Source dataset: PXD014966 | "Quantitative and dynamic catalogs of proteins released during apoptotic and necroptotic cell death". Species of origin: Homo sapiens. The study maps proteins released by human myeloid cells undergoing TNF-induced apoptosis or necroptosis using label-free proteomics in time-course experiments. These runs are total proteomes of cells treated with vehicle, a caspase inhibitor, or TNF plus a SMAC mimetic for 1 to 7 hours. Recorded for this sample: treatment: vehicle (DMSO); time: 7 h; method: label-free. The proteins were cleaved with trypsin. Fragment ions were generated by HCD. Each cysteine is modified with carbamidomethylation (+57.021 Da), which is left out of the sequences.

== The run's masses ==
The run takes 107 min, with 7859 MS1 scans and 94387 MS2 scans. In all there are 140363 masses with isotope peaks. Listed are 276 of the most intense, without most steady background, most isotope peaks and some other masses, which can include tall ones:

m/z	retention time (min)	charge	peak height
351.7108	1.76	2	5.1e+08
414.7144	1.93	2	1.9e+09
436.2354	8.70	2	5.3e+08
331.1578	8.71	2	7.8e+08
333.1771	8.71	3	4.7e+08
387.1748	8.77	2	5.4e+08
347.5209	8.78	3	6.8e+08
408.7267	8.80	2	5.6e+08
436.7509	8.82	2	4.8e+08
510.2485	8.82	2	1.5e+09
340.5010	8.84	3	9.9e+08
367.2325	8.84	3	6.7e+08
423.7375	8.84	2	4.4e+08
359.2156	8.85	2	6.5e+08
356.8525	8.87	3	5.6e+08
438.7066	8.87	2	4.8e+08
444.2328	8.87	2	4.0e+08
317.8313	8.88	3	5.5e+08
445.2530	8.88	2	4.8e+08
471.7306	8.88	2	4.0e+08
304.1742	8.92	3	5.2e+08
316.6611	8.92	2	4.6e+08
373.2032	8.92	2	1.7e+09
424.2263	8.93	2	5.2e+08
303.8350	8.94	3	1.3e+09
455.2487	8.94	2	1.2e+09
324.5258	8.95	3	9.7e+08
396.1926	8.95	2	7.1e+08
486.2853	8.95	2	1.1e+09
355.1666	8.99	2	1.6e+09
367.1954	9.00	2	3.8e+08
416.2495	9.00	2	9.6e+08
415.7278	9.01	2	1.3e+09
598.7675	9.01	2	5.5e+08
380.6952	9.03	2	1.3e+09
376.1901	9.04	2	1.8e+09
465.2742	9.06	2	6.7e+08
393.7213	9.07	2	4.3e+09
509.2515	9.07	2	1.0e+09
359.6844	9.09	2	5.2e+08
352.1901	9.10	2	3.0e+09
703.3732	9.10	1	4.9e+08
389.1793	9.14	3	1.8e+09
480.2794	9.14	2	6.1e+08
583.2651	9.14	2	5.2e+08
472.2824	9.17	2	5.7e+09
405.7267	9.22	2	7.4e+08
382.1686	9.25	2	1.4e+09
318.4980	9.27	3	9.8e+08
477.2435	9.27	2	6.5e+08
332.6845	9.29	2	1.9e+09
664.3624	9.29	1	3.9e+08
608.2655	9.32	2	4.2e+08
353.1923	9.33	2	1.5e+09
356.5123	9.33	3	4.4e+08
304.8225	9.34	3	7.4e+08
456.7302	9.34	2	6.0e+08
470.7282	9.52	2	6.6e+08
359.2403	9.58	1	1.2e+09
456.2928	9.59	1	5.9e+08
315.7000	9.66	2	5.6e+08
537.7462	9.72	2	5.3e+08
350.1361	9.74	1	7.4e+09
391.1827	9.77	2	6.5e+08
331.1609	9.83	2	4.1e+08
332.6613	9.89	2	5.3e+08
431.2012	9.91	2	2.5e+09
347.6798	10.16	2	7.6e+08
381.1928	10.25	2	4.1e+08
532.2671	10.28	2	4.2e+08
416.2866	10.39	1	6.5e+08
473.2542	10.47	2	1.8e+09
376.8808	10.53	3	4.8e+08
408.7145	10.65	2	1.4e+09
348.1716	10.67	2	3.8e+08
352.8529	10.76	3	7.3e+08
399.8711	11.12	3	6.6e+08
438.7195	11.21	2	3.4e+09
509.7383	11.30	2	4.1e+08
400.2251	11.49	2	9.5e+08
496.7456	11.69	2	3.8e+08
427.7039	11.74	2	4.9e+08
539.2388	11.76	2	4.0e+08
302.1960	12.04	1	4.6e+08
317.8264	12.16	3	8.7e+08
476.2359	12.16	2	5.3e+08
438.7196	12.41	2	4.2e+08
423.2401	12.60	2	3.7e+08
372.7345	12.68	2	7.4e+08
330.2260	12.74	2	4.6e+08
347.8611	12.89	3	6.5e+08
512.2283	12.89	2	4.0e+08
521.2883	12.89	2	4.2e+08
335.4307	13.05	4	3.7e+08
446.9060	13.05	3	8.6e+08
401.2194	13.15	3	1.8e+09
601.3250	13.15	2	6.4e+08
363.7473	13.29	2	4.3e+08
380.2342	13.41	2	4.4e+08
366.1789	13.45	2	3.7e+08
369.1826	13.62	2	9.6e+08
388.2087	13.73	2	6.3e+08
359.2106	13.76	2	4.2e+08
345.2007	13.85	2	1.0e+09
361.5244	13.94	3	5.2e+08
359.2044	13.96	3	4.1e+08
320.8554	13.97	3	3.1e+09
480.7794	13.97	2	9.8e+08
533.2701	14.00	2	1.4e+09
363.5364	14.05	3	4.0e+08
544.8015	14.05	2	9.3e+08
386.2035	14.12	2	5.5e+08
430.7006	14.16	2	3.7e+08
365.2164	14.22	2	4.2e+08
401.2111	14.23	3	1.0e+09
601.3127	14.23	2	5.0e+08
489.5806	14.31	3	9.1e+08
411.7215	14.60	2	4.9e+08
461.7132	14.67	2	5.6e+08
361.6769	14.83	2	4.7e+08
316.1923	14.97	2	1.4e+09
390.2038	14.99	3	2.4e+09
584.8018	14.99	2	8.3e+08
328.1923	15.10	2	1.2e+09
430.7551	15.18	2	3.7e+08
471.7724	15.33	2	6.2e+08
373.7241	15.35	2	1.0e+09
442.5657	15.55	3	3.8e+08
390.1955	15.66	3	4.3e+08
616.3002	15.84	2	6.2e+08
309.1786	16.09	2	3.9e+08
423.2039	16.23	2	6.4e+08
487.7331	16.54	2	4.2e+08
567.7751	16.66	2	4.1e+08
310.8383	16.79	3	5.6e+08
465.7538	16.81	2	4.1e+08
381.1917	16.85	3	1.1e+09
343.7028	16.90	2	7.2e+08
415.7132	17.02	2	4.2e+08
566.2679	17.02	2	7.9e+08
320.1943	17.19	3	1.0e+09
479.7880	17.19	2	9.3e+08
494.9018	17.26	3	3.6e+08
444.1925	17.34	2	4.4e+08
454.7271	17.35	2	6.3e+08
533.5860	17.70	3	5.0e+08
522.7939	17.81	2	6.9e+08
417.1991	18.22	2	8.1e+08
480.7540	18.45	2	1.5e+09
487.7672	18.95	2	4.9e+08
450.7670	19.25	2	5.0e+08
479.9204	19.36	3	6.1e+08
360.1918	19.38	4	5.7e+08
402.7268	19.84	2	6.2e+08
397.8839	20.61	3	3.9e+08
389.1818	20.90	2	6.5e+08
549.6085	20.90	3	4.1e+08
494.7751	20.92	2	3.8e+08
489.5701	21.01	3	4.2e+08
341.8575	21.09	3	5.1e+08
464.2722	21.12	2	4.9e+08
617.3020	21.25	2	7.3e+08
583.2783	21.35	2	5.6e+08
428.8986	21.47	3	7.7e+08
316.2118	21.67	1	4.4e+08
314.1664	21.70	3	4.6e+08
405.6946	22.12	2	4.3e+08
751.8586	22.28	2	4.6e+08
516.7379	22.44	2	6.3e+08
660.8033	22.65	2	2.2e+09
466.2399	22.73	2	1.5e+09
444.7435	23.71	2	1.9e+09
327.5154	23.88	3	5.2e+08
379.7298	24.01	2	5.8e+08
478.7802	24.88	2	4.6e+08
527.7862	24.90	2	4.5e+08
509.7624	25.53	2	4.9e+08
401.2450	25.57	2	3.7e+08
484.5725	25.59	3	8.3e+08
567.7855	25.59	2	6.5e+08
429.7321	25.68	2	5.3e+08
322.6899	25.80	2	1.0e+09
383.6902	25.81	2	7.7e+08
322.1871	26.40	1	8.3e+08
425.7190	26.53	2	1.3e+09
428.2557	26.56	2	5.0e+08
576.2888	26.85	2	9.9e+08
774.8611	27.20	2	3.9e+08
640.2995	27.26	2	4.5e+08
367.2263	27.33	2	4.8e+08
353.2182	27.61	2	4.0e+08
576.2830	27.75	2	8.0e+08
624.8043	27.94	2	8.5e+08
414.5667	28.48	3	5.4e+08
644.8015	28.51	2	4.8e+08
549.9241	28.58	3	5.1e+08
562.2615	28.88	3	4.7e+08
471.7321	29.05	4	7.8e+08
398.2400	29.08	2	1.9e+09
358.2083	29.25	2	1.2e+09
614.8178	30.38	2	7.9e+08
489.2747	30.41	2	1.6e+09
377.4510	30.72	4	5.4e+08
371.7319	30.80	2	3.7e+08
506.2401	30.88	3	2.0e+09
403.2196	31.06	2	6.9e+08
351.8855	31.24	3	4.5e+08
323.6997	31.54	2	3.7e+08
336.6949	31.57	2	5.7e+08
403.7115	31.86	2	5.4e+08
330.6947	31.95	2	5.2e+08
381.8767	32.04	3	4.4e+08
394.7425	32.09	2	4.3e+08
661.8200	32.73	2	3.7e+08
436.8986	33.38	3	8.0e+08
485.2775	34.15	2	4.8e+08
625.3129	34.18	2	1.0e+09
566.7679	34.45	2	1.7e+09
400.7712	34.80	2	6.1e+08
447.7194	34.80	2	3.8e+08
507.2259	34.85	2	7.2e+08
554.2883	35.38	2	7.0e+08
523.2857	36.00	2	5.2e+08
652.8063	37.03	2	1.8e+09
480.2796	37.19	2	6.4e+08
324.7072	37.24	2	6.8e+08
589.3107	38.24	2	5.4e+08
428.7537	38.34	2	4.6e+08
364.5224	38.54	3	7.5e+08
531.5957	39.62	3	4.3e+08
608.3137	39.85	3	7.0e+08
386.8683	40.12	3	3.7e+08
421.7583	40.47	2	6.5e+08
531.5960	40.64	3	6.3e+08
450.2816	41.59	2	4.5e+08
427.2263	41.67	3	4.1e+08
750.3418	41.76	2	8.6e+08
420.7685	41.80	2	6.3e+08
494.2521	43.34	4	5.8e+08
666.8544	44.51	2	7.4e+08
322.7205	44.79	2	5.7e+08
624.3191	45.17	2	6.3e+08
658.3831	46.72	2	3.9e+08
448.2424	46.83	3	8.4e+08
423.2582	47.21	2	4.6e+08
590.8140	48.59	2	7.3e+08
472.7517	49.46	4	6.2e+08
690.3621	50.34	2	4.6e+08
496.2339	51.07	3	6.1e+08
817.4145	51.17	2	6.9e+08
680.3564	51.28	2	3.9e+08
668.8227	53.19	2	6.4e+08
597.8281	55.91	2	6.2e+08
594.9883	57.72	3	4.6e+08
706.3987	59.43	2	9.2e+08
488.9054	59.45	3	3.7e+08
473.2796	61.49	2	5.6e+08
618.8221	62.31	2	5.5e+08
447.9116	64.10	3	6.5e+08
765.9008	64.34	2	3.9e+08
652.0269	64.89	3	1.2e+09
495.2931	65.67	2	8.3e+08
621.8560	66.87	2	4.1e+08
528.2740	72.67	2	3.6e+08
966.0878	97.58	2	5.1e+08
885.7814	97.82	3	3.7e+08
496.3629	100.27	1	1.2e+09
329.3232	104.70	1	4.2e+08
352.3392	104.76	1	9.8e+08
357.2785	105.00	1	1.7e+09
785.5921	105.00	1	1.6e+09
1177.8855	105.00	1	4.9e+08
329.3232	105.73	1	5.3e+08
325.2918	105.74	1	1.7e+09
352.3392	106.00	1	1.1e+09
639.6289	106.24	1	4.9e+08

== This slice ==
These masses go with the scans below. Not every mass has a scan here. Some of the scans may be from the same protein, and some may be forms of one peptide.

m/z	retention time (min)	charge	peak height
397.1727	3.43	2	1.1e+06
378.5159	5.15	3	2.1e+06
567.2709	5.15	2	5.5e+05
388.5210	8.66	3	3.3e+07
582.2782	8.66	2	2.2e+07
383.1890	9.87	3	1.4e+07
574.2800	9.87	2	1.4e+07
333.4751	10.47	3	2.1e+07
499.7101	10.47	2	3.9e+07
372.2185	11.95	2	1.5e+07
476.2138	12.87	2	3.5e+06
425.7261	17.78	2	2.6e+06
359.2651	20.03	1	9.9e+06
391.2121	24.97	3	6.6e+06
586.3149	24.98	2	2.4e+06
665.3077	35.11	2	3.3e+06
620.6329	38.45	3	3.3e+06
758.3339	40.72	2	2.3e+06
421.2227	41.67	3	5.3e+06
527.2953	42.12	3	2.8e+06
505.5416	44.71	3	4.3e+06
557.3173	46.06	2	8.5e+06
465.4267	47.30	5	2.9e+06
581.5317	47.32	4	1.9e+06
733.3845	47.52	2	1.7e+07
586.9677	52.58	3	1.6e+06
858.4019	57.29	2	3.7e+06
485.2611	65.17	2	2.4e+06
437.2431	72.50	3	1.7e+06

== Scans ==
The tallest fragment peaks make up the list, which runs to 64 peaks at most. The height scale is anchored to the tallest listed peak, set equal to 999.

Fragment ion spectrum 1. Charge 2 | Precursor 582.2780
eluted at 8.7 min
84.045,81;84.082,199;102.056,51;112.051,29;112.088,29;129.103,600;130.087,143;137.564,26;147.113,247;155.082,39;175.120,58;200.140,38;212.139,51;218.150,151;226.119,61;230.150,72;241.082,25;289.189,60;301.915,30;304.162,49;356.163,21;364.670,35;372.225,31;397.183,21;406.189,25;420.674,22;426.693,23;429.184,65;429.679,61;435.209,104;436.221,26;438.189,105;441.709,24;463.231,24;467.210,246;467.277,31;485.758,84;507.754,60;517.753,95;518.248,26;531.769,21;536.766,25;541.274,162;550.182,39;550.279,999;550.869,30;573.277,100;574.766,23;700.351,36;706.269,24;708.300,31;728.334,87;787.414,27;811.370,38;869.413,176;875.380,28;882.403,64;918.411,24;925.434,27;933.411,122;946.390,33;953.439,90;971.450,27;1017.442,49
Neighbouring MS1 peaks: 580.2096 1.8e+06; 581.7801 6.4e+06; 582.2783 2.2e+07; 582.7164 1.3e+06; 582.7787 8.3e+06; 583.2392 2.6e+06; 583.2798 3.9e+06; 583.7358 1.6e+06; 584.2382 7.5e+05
Best candidate: ENREAQM[Oxidation]AAK
Probability: 0.98
Next best: none
Peak labels: {"550.279": "prec-CH4SO++", "129.103": "y1-H2O", "147.113": "y1", "84.082": "immonium K-NH3", "218.150": "y2", "130.087": "y1-NH3", "438.189": "b7++", "573.277": "prec-H2O++", "517.753": "y9++", "953.439": "b9-CH4SO", "728.334": "b6", "485.758": "y9-CH4SO++", "84.045": "immonium E-H2O", "429.184": "b7-H2O++", "882.403": "b8-CH4SO", "429.679": "b7-NH3++", "289.189": "y3", "102.056": "a1", "1017.442": "b9", "811.370": "b7-CH4SO", "200.140": "y2-H2O", "364.670": "b6++", "372.225": "y4-CH4SO", "112.088": "immonium R-NH3", "875.380": "b7", "436.221": "y4"}

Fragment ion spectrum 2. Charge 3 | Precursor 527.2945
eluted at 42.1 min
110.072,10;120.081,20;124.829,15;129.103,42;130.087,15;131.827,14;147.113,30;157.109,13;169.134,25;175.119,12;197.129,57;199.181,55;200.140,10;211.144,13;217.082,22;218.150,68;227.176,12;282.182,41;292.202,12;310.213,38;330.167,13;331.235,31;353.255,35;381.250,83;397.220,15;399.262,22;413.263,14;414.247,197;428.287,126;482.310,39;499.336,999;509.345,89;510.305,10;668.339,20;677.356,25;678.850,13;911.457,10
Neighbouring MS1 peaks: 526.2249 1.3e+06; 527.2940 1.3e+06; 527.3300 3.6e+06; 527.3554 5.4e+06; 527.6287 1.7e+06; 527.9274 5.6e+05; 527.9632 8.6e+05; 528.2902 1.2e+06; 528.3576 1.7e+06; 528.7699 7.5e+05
Best candidate: LISEILDKPHEASK
Probability: 0.90
Next best: none
Peak labels: {"199.181": "a2", "129.103": "y1-H2O", "147.113": "y1", "677.356": "y12++", "668.339": "y6", "130.087": "y1-NH3", "227.176": "b2", "911.457": "y8", "110.072": "immonium H"}

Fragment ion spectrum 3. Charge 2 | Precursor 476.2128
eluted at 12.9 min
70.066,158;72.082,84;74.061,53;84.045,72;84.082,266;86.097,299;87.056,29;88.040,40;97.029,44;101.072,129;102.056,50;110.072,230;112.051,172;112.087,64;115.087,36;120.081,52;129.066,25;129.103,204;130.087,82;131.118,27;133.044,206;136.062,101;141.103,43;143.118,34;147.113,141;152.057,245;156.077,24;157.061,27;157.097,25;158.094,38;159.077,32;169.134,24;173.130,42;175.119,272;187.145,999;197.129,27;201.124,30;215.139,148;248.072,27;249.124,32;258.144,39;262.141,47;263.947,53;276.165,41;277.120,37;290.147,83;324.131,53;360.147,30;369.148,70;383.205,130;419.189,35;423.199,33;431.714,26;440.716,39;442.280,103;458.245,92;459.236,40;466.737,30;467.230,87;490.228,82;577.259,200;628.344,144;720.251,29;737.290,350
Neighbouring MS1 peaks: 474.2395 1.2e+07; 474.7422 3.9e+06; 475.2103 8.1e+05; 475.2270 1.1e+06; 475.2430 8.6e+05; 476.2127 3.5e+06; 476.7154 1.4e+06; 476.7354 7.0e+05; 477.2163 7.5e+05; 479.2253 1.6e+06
Best candidate: TLCSAEDR
Probability: 0.99
Next best: none
Peak labels: {"187.145": "a2", "737.290": "y6", "86.097": "immonium L/I", "175.119": "y1", "133.044": "immonium C(cam)", "577.259": "y5", "215.139": "b2", "290.147": "y2", "490.228": "y4", "84.045": "immonium E-H2O", "369.148": "y6++", "112.087": "immonium R-NH3", "74.061": "a1", "102.056": "immonium E", "88.040": "immonium D", "158.094": "y1-NH3", "419.189": "y3", "159.077": "internal SA", "360.147": "y6-H2O++", "197.129": "b2-H2O", "248.072": "internal CS"}

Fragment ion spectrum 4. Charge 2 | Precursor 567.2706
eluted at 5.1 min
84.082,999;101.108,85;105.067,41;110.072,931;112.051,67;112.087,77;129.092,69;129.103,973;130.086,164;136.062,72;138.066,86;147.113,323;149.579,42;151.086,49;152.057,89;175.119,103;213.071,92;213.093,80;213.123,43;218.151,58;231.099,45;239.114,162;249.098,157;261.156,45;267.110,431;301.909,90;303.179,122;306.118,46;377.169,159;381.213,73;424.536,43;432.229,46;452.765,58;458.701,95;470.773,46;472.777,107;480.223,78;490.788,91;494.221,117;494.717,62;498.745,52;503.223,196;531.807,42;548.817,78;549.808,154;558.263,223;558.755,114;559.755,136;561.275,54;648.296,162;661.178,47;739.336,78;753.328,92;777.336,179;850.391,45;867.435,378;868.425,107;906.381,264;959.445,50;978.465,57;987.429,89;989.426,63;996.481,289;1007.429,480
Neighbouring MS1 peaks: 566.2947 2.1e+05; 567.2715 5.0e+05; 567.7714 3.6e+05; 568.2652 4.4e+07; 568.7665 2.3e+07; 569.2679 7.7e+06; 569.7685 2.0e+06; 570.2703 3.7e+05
Best candidate: HESQRDYAK
Probability: 0.98
Next best: none
Peak labels: {"84.082": "immonium K-NH3", "129.103": "y1-H2O", "110.072": "immonium H", "267.110": "b2", "867.435": "y7", "147.113": "y1", "996.481": "y8", "558.263": "prec-H2O++", "130.086": "y1-NH3", "239.114": "a2", "377.169": "b6++", "249.098": "b2-H2O", "494.221": "b8++", "558.755": "prec-NH3++", "458.701": "b7++", "753.328": "b6", "987.429": "b8", "101.108": "immonium K", "112.087": "immonium R-NH3", "381.213": "y3", "218.151": "y2", "978.465": "y8-H2O", "498.745": "y8++"}

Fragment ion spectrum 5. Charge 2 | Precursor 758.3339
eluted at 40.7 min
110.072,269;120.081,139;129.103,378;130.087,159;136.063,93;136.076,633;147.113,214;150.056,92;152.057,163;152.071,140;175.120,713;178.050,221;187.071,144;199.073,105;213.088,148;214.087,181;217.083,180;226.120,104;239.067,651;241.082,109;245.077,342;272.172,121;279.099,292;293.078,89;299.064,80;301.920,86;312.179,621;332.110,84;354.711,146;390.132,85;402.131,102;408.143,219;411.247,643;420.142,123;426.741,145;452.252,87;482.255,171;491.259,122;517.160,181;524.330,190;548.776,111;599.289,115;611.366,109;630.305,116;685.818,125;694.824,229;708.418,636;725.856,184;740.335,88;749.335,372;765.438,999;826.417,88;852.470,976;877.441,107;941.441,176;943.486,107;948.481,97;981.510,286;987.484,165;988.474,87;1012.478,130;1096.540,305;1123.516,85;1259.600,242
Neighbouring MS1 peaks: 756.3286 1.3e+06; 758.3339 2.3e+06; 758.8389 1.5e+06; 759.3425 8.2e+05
Best candidate: ADTDTADQVM[Oxidation]ASFK
Probability: 0.90
Next best: none
Peak labels: {"129.103": "y1-H2O", "749.335": "prec-H2O++", "147.113": "y1", "941.441": "y8", "130.087": "y1-NH3", "187.071": "b2", "120.081": "immonium F", "1012.478": "y9", "599.289": "y5", "877.441": "y8-CH4SO", "948.481": "y9-CH4SO", "826.417": "y7", "452.252": "y4"}

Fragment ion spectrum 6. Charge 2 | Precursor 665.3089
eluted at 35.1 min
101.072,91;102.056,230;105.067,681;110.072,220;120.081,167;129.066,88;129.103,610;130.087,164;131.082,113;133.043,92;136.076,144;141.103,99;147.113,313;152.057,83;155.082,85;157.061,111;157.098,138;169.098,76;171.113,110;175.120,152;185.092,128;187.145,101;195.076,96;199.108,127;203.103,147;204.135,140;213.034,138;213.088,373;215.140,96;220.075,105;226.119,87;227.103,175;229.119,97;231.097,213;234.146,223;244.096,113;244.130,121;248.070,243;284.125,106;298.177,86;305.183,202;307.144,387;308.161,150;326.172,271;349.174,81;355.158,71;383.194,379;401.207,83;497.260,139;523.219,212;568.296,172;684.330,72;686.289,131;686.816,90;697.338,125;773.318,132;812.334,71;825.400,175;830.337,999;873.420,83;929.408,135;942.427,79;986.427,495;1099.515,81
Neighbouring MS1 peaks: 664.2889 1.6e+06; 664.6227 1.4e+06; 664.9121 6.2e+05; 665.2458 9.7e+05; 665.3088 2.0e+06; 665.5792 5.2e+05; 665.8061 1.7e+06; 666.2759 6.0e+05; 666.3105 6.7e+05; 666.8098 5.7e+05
Best candidate: ETIGVGSYSECK
Probability: 0.90
Next best: none
Peak labels: {"830.337": "y7", "129.103": "y1-H2O", "986.427": "y9", "307.144": "y2", "383.194": "b4-H2O", "213.088": "b2-H2O", "147.113": "y1", "326.172": "b3-H2O", "102.056": "a1", "231.097": "b2", "523.219": "y4", "130.087": "y1-NH3", "203.103": "a2", "136.076": "immonium Y", "157.098": "internal GV", "929.408": "y8", "773.318": "y6", "686.289": "y5", "244.130": "internal VGS", "171.113": "internal IG", "187.145": "internal TI-CO", "215.140": "internal TI", "133.043": "immonium C(cam)", "226.119": "internal VGS-H2O", "401.207": "b4", "1099.515": "y10", "812.334": "y7-H2O"}

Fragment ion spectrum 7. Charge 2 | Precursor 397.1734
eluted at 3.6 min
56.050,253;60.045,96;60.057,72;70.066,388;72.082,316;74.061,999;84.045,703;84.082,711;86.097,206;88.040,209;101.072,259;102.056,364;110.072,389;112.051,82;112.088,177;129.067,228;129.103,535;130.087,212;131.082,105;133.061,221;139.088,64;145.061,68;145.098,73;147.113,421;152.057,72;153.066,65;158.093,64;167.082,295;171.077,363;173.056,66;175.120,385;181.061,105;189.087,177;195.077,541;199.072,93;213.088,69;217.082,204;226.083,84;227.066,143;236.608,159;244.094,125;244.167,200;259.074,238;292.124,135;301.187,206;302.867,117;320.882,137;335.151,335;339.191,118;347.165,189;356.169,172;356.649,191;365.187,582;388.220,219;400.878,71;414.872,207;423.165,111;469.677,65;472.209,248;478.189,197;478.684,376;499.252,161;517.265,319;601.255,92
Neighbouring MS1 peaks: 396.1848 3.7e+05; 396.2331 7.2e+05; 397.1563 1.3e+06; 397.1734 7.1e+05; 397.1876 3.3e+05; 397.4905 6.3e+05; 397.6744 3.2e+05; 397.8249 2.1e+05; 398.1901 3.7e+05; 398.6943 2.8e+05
Best candidate: EM[Oxidation]ESGPK
Probability: 0.99
Next best: none
Peak labels: {"84.082": "immonium K-NH3", "84.045": "immonium E-H2O", "129.103": "y1-H2O", "147.113": "y1", "70.066": "immonium P", "102.056": "a1", "517.265": "y5", "259.074": "b2-H2O", "388.220": "y4", "130.087": "y1-NH3", "301.187": "y3", "244.167": "y2", "499.252": "y5-H2O", "60.045": "immonium S", "213.088": "b2-CH4SO"}

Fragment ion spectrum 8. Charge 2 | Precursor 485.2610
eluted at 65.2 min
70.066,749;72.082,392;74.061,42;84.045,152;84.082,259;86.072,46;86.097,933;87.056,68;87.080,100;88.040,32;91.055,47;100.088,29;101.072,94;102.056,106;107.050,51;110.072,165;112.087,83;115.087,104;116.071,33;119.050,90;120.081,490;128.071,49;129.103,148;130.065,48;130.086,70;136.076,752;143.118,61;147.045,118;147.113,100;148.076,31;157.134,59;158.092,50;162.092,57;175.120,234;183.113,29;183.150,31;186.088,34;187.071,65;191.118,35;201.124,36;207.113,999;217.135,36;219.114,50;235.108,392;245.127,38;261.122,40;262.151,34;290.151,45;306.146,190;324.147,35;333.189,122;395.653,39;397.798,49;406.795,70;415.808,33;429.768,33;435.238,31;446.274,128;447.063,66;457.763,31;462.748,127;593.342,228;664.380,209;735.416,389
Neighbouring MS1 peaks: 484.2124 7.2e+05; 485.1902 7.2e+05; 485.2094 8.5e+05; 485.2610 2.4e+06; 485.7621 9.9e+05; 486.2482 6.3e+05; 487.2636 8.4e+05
Best candidate: SFAAFLASR
Probability: 0.99
Next best: none
Peak labels: {"207.113": "a2", "86.097": "immonium L/I", "120.081": "immonium F", "235.108": "b2", "735.416": "y7", "175.120": "y1", "593.342": "y5", "664.380": "y6", "306.146": "b3", "446.274": "y4", "333.189": "y3", "112.087": "immonium R-NH3", "158.092": "y1-NH3", "219.114": "internal FA", "290.151": "internal FAA", "245.127": "y2-NH3", "191.118": "internal FA-CO", "262.151": "y2"}

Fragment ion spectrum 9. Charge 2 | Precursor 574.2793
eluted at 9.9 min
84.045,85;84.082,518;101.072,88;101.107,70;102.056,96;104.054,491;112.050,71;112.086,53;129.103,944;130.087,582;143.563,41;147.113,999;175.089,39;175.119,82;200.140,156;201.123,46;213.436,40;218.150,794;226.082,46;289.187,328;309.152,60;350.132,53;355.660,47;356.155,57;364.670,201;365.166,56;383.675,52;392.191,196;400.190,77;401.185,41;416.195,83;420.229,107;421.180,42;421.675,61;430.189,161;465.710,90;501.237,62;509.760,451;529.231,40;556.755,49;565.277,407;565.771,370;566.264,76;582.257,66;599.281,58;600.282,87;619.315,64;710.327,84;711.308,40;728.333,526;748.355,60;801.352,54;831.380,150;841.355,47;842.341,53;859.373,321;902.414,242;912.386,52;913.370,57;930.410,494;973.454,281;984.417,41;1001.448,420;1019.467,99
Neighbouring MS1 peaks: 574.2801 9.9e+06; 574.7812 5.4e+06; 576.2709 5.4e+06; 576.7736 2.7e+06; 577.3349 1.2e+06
Relative to scan 1, the neutral mass is about 16.00 Da lighter. The peaks in common include scan 1's b6, b6++, y1, y2 and y3. Moved by the same mass, divided by the ion's charge: that scan's b7 to 859.373, b7++ to 430.189, b9 to 1001.448, y4 to 420.229, y9++ to 509.760.
Best candidate: ENREAQMAAK
Probability: 0.99
Next best: none
Peak labels: {"147.113": "y1", "129.103": "y1-H2O", "218.150": "y2", "130.087": "y1-NH3", "728.333": "b6", "84.082": "immonium K-NH3", "930.410": "b8", "104.054": "immonium M", "509.760": "y9++", "1001.448": "b9", "565.277": "prec-H2O++", "565.771": "prec-NH3++", "289.187": "y3", "859.373": "b7", "973.454": "a9", "902.414": "a8", "364.670": "b6++", "430.189": "b7++", "200.140": "y2-H2O", "831.380": "a7", "420.229": "y4", "102.056": "a1", "465.710": "b8++", "101.072": "immonium Q", "600.282": "b5", "84.045": "immonium E-H2O", "710.327": "b6-H2O", "400.190": "b3", "101.107": "immonium K", "582.257": "b5-H2O", "421.675": "b7-NH3++", "356.155": "b6-NH3++", "842.341": "b7-NH3", "112.086": "immonium R-NH3", "355.660": "b6-H2O++", "841.355": "b7-H2O", "226.082": "b2-H2O", "201.123": "y2-NH3", "421.180": "b7-H2O++", "984.417": "b9-NH3", "711.308": "b6-NH3", "529.231": "b4"}

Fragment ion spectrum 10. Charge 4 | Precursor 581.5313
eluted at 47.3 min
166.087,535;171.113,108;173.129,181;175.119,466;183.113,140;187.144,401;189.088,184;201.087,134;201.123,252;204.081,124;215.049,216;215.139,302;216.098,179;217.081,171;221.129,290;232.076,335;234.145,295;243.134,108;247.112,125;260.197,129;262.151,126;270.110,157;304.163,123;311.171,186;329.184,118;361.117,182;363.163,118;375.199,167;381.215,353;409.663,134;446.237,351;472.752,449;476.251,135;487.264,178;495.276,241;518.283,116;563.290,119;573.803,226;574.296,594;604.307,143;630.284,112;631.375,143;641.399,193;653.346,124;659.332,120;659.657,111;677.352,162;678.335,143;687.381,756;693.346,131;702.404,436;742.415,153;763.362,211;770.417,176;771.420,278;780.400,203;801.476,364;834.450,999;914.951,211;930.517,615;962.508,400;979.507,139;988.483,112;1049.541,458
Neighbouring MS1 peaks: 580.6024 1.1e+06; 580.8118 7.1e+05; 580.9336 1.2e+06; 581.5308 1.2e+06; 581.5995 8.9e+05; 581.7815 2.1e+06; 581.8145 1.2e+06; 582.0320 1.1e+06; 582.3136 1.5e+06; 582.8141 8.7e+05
Best candidate: VM[Oxidation]TFDDDIRVPFGHAHNHAK
Probability: 0.90
Next best: none
Peak labels: {"201.123": "y2-NH3", "495.276": "y13+++", "914.951": "y16++", "677.352": "y6", "742.415": "y13++", "183.113": "b2-CH4SO", "247.112": "b2", "659.332": "y17+++", "988.483": "y17++"}

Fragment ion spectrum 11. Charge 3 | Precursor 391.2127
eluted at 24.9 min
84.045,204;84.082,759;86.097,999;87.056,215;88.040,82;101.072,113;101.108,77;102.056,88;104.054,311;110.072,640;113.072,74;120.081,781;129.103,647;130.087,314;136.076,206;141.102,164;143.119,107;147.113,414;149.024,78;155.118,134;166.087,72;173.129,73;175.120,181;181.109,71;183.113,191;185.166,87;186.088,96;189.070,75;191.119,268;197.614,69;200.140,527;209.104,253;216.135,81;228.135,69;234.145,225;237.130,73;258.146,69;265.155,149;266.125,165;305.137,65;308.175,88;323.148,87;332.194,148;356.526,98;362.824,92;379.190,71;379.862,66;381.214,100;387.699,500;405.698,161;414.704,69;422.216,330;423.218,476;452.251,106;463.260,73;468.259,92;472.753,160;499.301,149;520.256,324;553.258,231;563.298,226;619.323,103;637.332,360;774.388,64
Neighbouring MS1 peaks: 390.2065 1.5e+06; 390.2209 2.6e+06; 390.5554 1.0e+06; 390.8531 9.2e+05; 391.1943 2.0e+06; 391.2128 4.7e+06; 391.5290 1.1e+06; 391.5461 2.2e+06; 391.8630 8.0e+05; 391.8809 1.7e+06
Best candidate: NLVAHGQAFSK
Probability: 0.99
Next best: none
Peak labels: {"86.097": "immonium L/I", "120.081": "immonium F", "84.082": "immonium K-NH3", "129.103": "y1-H2O", "110.072": "immonium H", "200.140": "a2", "387.699": "y7++", "423.218": "y8++", "147.113": "y1", "637.332": "y6", "130.087": "y1-NH3", "209.104": "internal AH", "234.145": "y2", "87.056": "a1", "84.045": "immonium Q-NH3", "266.125": "internal AHG", "472.753": "y9++", "101.072": "immonium Q", "452.251": "y4", "619.323": "y6-H2O", "381.214": "y3", "186.088": "internal GQ", "308.175": "internal VAH", "323.148": "internal HGQ", "216.135": "y2-H2O", "101.108": "immonium K", "379.190": "y7-NH3++", "181.109": "internal AH-CO", "414.704": "y8-NH3++", "228.135": "b2", "774.388": "y7"}

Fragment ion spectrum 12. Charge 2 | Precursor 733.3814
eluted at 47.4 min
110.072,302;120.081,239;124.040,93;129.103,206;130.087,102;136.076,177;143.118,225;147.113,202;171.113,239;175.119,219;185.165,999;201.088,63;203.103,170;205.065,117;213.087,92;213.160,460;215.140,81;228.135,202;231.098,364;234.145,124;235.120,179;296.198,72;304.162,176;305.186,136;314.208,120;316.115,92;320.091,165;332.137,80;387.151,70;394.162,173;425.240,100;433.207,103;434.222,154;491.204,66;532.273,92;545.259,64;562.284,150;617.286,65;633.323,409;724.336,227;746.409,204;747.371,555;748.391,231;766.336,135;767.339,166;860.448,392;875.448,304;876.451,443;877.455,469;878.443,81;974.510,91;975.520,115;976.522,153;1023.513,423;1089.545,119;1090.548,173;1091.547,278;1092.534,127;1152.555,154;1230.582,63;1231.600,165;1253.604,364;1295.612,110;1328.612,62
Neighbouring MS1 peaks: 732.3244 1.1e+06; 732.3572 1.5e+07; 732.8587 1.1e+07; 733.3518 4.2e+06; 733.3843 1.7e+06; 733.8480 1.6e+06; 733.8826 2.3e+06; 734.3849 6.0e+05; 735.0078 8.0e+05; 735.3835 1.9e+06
Best candidate: VITEYLNAQESAK
Probability: 0.99
Next best: none
Peak labels: {"185.165": "a2", "747.371": "y7", "213.160": "b2", "1023.513": "y9", "633.323": "y6", "860.448": "y8", "231.098": "internal TE", "1253.604": "y11", "129.103": "y1-H2O", "147.113": "y1", "136.076": "immonium Y", "394.162": "internal TEY", "203.103": "internal TE-CO", "1152.555": "y10", "434.222": "y4", "562.284": "y5", "305.186": "y3", "314.208": "b3", "130.087": "y1-NH3", "425.240": "b4-H2O", "213.087": "internal TE-H2O", "215.140": "internal IT", "296.198": "b3-H2O", "545.259": "y5-NH3"}
Looks chimeric with: VAGM[Oxidation]DVELTVEER (2+), giving b2 171.113, y1 175.119, b3 228.135, y2 304.162, y3 433.207, y4 532.273, y6 746.409, y7 875.448, y9 1089.545

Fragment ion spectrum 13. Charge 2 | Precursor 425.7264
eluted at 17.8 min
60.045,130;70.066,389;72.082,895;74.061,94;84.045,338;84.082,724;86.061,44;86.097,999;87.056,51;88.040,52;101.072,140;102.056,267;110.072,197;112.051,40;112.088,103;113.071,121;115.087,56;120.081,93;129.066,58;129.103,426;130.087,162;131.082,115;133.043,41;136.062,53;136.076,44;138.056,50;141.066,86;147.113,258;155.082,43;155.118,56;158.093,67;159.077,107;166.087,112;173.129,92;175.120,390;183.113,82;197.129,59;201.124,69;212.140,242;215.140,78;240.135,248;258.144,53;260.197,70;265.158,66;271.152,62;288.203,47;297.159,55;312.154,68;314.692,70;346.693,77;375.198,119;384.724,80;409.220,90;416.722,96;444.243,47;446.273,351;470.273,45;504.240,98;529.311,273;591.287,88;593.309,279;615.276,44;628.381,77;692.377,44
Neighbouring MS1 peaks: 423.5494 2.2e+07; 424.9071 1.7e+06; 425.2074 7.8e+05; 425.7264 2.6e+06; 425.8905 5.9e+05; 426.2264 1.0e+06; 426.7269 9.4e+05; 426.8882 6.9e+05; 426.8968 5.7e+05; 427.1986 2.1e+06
Best candidate: GTVM[Oxidation]GTLR
Probability: 0.98
Next best: none
Peak labels: {"86.097": "immonium L/I", "72.082": "immonium V", "175.120": "y1", "446.273": "y4", "593.309": "y5", "529.311": "y5-CH4SO", "240.135": "b3-H2O", "131.082": "a2", "159.077": "b2", "112.088": "immonium R-NH3", "416.722": "prec-H2O++", "74.061": "immonium T", "141.066": "b2-H2O", "346.693": "y6++", "628.381": "y6-CH4SO", "314.692": "y6-CH4SO++", "158.093": "y1-NH3", "265.158": "y5-CH4SO++", "297.159": "y5++", "258.144": "b3", "288.203": "y2", "692.377": "y6"}

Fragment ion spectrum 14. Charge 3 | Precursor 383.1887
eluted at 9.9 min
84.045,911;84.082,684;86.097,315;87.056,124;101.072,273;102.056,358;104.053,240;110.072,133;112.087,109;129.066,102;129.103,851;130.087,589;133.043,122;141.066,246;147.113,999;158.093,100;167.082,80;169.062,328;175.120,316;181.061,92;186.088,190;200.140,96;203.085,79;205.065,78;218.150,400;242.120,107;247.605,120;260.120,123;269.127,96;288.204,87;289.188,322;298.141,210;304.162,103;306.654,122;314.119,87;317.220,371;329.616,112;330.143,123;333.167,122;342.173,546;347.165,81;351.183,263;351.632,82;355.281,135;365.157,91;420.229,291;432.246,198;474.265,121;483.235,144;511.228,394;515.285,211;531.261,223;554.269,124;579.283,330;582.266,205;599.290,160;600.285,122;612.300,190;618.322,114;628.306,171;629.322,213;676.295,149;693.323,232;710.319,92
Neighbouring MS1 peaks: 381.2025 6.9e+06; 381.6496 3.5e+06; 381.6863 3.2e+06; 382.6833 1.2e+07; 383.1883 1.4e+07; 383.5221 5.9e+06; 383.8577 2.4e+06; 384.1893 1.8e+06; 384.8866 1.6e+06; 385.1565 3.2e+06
Same neutral mass as scan 9, in a different charge state and at about the same time. Shared peaks include that scan's y1, y2, y3 and y4.
Best candidate: ENREAQMAAK
Probability: 0.99
Next best: none
Peak labels: {"147.113": "y1", "84.045": "immonium E-H2O", "129.103": "y1-H2O", "84.082": "immonium K-NH3", "130.087": "y1-NH3", "218.150": "y2", "511.228": "b4-H2O", "102.056": "a1", "289.188": "y3", "420.229": "y4", "101.072": "immonium Q", "104.053": "immonium M", "531.261": "y5-NH3", "582.266": "b5-H2O", "87.056": "immonium N", "112.087": "immonium R-NH3", "200.140": "y2-H2O", "710.319": "b6-H2O"}

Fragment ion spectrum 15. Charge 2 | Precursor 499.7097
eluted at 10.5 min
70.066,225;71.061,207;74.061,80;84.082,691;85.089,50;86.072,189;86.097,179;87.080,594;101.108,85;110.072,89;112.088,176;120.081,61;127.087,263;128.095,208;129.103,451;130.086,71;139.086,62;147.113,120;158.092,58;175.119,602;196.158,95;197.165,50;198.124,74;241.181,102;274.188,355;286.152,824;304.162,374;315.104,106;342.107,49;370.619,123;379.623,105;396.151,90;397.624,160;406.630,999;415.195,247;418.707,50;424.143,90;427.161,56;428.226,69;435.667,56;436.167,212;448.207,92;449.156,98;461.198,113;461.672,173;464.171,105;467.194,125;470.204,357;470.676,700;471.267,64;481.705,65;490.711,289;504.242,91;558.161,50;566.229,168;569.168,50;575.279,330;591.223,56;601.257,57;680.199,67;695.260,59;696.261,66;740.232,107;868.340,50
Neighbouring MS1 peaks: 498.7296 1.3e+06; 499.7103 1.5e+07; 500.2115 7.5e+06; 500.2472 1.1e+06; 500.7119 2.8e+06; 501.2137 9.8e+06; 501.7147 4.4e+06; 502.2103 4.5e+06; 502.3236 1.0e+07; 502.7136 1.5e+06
Best candidate: KLEAAEER, carrying an iron(III) ion in place of three protons (+52.911 Da) at an undetermined site
Probability: 0.90
Next best: none
Peak labels: {"286.152": "y2-H2O", "84.082": "immonium K-NH3", "175.119": "y1", "304.162": "y2", "575.279": "y5", "490.711": "prec-H2O++", "415.195": "y3-H2O", "86.097": "immonium L/I", "112.088": "immonium R-NH3", "504.242": "y4", "424.143": "b3", "396.151": "a3", "101.108": "a1", "695.260": "b6", "158.092": "y1-NH3", "435.667": "y7++"}

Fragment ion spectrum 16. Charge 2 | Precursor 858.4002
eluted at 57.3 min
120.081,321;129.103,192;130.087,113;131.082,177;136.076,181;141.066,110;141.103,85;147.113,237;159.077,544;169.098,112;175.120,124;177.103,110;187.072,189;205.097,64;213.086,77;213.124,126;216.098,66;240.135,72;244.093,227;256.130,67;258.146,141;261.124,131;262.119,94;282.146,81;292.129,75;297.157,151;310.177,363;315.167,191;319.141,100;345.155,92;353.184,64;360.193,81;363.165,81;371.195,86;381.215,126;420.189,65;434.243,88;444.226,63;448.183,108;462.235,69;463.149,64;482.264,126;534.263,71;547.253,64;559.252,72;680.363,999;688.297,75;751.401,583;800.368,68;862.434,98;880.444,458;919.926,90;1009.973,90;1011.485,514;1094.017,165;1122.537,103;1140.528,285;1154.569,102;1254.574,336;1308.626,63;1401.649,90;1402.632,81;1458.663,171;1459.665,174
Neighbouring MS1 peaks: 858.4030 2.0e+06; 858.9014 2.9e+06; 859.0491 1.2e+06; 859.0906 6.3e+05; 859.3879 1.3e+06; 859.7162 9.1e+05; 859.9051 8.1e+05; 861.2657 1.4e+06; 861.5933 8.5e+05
Best candidate: SAVGFNEMEAPTTAYK
Probability: 0.99
Next best: none
Peak labels: {"680.363": "y6", "751.401": "y7", "159.077": "b2", "1011.485": "y9", "880.444": "y8", "310.177": "y2", "1254.574": "y11", "120.081": "immonium F", "1140.528": "y10", "147.113": "y1", "244.093": "internal NE", "129.103": "y1-H2O", "315.167": "b4", "136.076": "immonium Y", "131.082": "a2", "1459.665": "y13 isotope", "1458.663": "y13", "297.157": "b4-H2O", "258.146": "b3", "381.215": "y3", "482.264": "y4", "130.087": "y1-NH3", "169.098": "internal AP", "141.066": "b2-H2O", "177.103": "internal GF-CO", "448.183": "internal GFNE", "319.141": "internal GFN", "862.434": "y8-H2O", "262.119": "internal FN", "1401.649": "y12", "434.243": "a5", "371.195": "internal APTT", "141.103": "internal AP-CO", "688.297": "b7-NH3", "559.252": "b6-NH3", "240.135": "b3-H2O", "462.235": "b5", "216.098": "internal NE-CO", "205.097": "internal GF", "444.226": "b5-H2O"}

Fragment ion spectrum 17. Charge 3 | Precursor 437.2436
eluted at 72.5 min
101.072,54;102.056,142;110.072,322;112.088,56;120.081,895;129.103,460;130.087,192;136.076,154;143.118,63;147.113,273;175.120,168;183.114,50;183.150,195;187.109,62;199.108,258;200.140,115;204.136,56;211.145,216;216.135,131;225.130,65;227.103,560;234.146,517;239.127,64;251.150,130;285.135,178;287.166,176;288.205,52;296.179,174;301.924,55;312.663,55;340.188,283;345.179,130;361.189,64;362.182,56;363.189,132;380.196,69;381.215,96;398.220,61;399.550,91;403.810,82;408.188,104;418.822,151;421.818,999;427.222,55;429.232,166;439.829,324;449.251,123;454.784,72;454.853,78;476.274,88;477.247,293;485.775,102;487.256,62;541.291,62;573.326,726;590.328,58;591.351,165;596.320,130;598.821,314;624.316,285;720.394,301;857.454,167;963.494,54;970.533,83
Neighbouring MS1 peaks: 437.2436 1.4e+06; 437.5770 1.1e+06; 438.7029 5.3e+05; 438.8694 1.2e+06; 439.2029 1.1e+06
Best candidate: IPEIHFPLESK
Probability: 0.99
Next best: none
Peak labels: {"120.081": "immonium F", "573.326": "y5", "227.103": "internal PE", "234.146": "y2", "129.103": "y1-H2O", "110.072": "immonium H", "598.821": "y10++", "720.394": "y6", "477.247": "internal PEIH", "624.316": "internal PEIHF", "340.188": "b3", "147.113": "y1", "199.108": "internal PE-CO", "211.145": "b2", "183.150": "a2", "130.087": "y1-NH3", "285.135": "internal HF", "287.166": "y5++", "857.454": "y7", "429.232": "y7++", "102.056": "immonium E", "363.189": "y3", "216.135": "y2-H2O", "345.179": "y3-H2O", "251.150": "internal IH", "485.775": "y8++", "399.550": "y10+++", "476.274": "y4", "970.533": "y8", "380.196": "internal EIH", "541.291": "y9-H2O++", "487.256": "internal FPLE", "398.220": "internal IHF", "590.328": "b5", "362.182": "internal EIH-H2O", "427.222": "internal PLES"}

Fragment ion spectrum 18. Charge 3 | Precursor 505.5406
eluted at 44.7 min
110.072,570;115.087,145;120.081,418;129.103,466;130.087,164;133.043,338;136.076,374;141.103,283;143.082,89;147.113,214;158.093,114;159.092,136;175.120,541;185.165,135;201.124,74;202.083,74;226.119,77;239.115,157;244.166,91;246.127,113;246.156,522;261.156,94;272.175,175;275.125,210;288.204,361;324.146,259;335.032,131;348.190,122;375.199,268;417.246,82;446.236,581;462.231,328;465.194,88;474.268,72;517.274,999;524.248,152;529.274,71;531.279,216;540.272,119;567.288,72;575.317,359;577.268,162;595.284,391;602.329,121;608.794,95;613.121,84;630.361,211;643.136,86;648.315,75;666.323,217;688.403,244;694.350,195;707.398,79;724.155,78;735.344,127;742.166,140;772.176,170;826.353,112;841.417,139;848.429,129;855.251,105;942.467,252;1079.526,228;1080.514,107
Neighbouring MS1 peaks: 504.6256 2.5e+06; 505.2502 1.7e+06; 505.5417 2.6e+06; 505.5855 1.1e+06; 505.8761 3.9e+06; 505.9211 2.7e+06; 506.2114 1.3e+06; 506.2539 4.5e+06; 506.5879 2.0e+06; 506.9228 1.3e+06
Best candidate: SSHYDELLAAEAR plus an iron(III) ion in place of three protons (+52.911 Da), site not determined
Probability: 0.90
Next best: none
Peak labels: {"517.274": "y5", "446.236": "y4", "110.072": "immonium H", "175.120": "y1", "246.156": "y2", "136.076": "immonium Y", "375.199": "y3", "630.361": "y6", "772.176": "b6", "158.093": "y1-NH3", "643.136": "b5"}

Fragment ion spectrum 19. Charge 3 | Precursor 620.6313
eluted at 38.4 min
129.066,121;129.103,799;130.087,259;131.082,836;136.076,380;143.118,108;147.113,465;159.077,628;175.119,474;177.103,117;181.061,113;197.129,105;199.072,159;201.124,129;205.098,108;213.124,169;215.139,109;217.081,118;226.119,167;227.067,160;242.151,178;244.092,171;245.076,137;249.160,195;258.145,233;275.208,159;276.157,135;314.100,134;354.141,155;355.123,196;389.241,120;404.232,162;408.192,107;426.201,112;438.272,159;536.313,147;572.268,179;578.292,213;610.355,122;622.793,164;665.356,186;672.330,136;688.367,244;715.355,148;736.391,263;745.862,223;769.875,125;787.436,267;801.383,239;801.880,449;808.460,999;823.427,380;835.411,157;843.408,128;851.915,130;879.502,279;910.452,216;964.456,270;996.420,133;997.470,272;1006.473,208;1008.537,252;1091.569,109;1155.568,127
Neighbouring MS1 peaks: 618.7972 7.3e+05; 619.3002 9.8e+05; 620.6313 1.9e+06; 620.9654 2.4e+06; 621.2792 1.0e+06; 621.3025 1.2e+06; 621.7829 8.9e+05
Against scan 16, the neutral mass is about 144.09 Da heavier. Shared peaks include scan 16's b2, b3 and y1. Moved by the same mass: that scan's y9 to 1155.568 (y10 here).
Best candidate: SAVGFNEM[Oxidation]EAPTTAYKK
Probability: 0.99
Next best: none
Peak labels: {"808.460": "y7", "131.082": "a2", "129.103": "y1-H2O", "159.077": "b2", "147.113": "y1", "801.880": "y14++", "136.076": "immonium Y", "879.502": "y8", "130.087": "y1-NH3", "1008.537": "y9", "258.145": "b3", "578.292": "y10++", "438.272": "y3", "275.208": "y2", "1155.568": "y10", "769.875": "y14-CH4SO++", "610.355": "y5", "1091.569": "y10-CH4SO"}
Looks chimeric with: EDSSSAEFLEK (2+), giving b2 245.076, y2 276.157, y3 389.241, y4 536.313, y5 665.356, y6 736.391, y7 823.427, y8 910.452

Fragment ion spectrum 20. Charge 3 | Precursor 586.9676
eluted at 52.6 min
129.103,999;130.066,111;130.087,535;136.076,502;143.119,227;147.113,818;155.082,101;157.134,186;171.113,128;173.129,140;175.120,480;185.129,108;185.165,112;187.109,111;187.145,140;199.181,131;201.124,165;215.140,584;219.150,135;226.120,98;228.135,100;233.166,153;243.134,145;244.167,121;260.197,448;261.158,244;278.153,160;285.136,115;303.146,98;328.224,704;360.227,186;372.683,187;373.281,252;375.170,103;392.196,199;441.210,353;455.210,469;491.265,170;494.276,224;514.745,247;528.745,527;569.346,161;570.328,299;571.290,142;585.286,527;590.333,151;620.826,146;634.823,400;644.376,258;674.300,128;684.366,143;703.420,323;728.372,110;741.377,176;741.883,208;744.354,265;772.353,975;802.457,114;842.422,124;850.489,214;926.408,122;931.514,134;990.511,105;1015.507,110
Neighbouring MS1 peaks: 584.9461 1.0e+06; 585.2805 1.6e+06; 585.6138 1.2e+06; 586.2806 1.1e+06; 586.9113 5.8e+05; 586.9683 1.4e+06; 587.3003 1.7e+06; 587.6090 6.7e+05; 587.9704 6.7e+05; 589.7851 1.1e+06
Best candidate: YREWHHFLVVNMK
Probability: 0.99
Next best: none
Peak labels: {"129.103": "y1-H2O", "772.353": "b5", "147.113": "y1", "130.087": "y1-NH3", "585.286": "b8++", "528.745": "b7++", "136.076": "immonium Y", "455.210": "b6++", "634.823": "b9++", "703.420": "y6", "744.354": "a5", "494.276": "y8++", "850.489": "y7", "741.883": "b11++ isotope", "392.196": "y3", "360.227": "internal FLV", "741.377": "b11++", "491.265": "y4", "278.153": "y2", "590.333": "y5", "285.136": "internal HF", "375.170": "y3-NH3", "303.146": "b2-NH3"}

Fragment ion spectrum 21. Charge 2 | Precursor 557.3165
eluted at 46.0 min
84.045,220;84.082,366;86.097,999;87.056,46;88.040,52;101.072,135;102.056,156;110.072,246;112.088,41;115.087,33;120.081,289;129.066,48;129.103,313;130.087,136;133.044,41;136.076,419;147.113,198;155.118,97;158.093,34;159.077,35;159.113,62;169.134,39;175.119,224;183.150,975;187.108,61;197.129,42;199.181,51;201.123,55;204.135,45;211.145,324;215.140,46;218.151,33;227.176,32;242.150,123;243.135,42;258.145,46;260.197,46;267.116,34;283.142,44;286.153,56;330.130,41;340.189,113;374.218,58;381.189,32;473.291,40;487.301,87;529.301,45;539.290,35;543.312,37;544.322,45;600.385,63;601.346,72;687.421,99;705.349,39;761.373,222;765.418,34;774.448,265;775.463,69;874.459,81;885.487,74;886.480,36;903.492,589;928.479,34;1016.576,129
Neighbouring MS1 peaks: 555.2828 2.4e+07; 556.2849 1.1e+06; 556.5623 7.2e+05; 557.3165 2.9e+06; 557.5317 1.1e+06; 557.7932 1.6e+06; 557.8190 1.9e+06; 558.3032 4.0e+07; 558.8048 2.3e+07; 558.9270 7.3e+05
Best candidate: PIESSILAQR
Probability: 0.99
Next best: none
Peak labels: {"86.097": "immonium L/I", "183.150": "a2", "903.492": "y8", "211.145": "b2", "774.448": "y7", "175.119": "y1", "84.045": "immonium E-H2O", "102.056": "immonium E", "101.072": "immonium Q", "1016.576": "y9", "340.189": "b3", "687.421": "y6", "487.301": "y4", "885.487": "y8-H2O", "600.385": "y5", "374.218": "y3", "286.153": "y2-NH3", "201.123": "internal SI", "199.181": "internal IL-CO", "215.140": "internal IE-CO", "243.135": "internal IE", "112.088": "immonium R-NH3", "158.093": "y1-NH3", "227.176": "internal IL"}

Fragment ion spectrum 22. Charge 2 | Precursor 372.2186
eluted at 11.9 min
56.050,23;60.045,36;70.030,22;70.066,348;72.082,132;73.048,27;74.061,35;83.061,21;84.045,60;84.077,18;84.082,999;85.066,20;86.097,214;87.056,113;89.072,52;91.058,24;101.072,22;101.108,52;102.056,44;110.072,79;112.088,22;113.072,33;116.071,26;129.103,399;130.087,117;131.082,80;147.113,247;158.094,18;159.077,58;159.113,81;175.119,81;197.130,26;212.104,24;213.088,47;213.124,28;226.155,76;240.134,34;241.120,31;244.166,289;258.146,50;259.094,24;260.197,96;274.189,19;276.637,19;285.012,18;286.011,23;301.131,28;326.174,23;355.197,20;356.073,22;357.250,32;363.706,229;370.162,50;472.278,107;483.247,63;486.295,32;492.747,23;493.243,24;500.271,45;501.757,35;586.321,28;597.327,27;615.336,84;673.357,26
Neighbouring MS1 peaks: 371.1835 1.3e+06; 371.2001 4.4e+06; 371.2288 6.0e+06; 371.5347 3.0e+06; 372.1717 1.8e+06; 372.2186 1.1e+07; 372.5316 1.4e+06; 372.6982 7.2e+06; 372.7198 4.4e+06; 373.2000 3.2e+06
Best candidate: TGVLEPK
Probability: 0.70
Next best: none
Peak labels: {"84.082": "immonium K-NH3", "129.103": "y1-H2O", "70.066": "immonium P", "244.166": "y2", "147.113": "y1", "363.706": "prec-NH3++", "86.097": "immonium L/I", "72.082": "immonium V", "130.087": "y1-NH3", "472.278": "a5", "131.082": "a2", "226.155": "y2-H2O", "84.045": "immonium E-H2O", "159.077": "b2", "101.108": "immonium K", "258.146": "b3", "500.271": "b5", "102.056": "immonium E", "74.061": "a1", "240.134": "b3-H2O", "486.295": "y4", "597.327": "b6", "355.197": "y3-H2O"}

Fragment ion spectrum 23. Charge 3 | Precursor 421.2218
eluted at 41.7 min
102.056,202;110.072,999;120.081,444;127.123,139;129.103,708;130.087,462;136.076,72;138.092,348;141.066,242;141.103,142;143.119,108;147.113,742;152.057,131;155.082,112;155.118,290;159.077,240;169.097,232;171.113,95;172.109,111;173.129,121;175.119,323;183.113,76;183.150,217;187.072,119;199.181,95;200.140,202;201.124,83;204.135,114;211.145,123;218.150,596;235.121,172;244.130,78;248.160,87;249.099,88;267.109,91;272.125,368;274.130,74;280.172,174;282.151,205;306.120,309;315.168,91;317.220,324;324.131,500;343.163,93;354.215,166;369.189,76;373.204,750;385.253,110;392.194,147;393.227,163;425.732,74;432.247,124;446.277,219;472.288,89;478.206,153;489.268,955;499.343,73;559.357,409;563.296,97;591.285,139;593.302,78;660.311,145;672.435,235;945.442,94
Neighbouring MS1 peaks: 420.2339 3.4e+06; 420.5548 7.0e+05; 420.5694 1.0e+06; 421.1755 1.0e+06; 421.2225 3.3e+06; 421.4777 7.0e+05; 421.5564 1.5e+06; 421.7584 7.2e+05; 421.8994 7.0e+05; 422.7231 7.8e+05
Best candidate: not identified

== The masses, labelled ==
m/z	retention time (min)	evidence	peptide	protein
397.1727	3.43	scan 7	EM[Oxidation]ESGPK	HCLS1
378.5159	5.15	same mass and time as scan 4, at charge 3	HESQRDYAK	HCLS1
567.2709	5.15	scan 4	HESQRDYAK	HCLS1
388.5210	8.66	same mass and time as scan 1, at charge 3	ENREAQM[Oxidation]AAK	STMN1
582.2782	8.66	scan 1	ENREAQM[Oxidation]AAK	STMN1
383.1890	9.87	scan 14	ENREAQMAAK	STMN1
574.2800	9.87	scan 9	ENREAQMAAK	STMN1
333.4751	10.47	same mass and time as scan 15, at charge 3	KLEAAEER + an iron(III) ion in place of three protons (+52.911 Da) (site open)	STMN1 (or a close relative)
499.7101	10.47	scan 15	KLEAAEER + an iron(III) ion in place of three protons (+52.911 Da) (site open)	STMN1 (or a close relative)
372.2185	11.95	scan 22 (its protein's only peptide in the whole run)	TGVLEPK (uncertain)	PAX4, if the peptide is right (rests on one peptide)
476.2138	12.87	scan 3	TLCSAEDR	DENND3
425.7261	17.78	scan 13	GTVM[Oxidation]GTLR	MFSD10
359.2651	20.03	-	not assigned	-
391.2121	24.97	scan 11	NLVAHGQAFSK	ARMC6
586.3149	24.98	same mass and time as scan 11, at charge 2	NLVAHGQAFSK	ARMC6
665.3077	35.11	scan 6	ETIGVGSYSECK	RPS6KA1
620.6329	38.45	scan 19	SAVGFNEM[Oxidation]EAPTTAYKK	HCLS1
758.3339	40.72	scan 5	ADTDTADQVM[Oxidation]ASFK	ACTN1
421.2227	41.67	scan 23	not assigned	-
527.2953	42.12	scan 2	LISEILDKPHEASK	DENND3
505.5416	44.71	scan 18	SSHYDELLAAEAR with an iron(III) ion in place of three protons (+52.911 Da); the site is not settled	SND1
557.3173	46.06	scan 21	PIESSILAQR	RPS6KA1
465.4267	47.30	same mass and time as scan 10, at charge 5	VM[Oxidation]TFDDDIRVPFGHAHNHAK	ARMC6
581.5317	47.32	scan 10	VM[Oxidation]TFDDDIRVPFGHAHNHAK	ARMC6
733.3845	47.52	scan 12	VITEYLNAQESAK	SND1
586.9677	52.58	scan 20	YREWHHFLVVNMK	PEBP1
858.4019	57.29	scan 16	SAVGFNEMEAPTTAYK	HCLS1
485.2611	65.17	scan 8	SFAAFLASR	MFSD10
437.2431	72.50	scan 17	IPEIHFPLESK	DENND3

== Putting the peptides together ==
- Scans 1, 9, 14 and 15: 2 peptides of Stathmin (STMN1, P16949). These scans cover residues 53-60 and 110-119 of its 149 residues. 1 of the peptides could also come from a close relative.
- Scans 2, 3 and 17: 3 peptides of DENN domain-containing protein 3 (DENND3, A2RUS2). These scans cover residues 518-528, 620-633 and 1172-1179 of its 1198 residues.
- Scans 4, 7, 16 and 19: 4 peptides of Hematopoietic lineage cell-specific protein (HCLS1, P14317). These scans cover residues 72-78, 184-192 and 208-224 of its 486 residues.
- Scans 6 and 21: 2 peptides of Ribosomal protein S6 kinase alpha-1 (RPS6KA1, Q15418). These scans cover residues 422-433 and 716-725 of its 735 residues.
- Scans 8 and 13: 2 peptides of Major facilitator superfamily domain-containing protein 10 (MFSD10, Q14728). These scans cover residues 139-147 and 394-401 of its 455 residues.
- Scans 10 and 11: 2 peptides of Armadillo repeat-containing protein 6 (ARMC6, Q6NXE6). These scans cover residues 248-267 and 440-450 of its 501 residues.
- Scans 12 and 18: 2 peptides of Staphylococcal nuclease domain-containing protein 1 (SND1, Q7KZF4). These scans cover residues 473-485 and 874-886 of its 910 residues.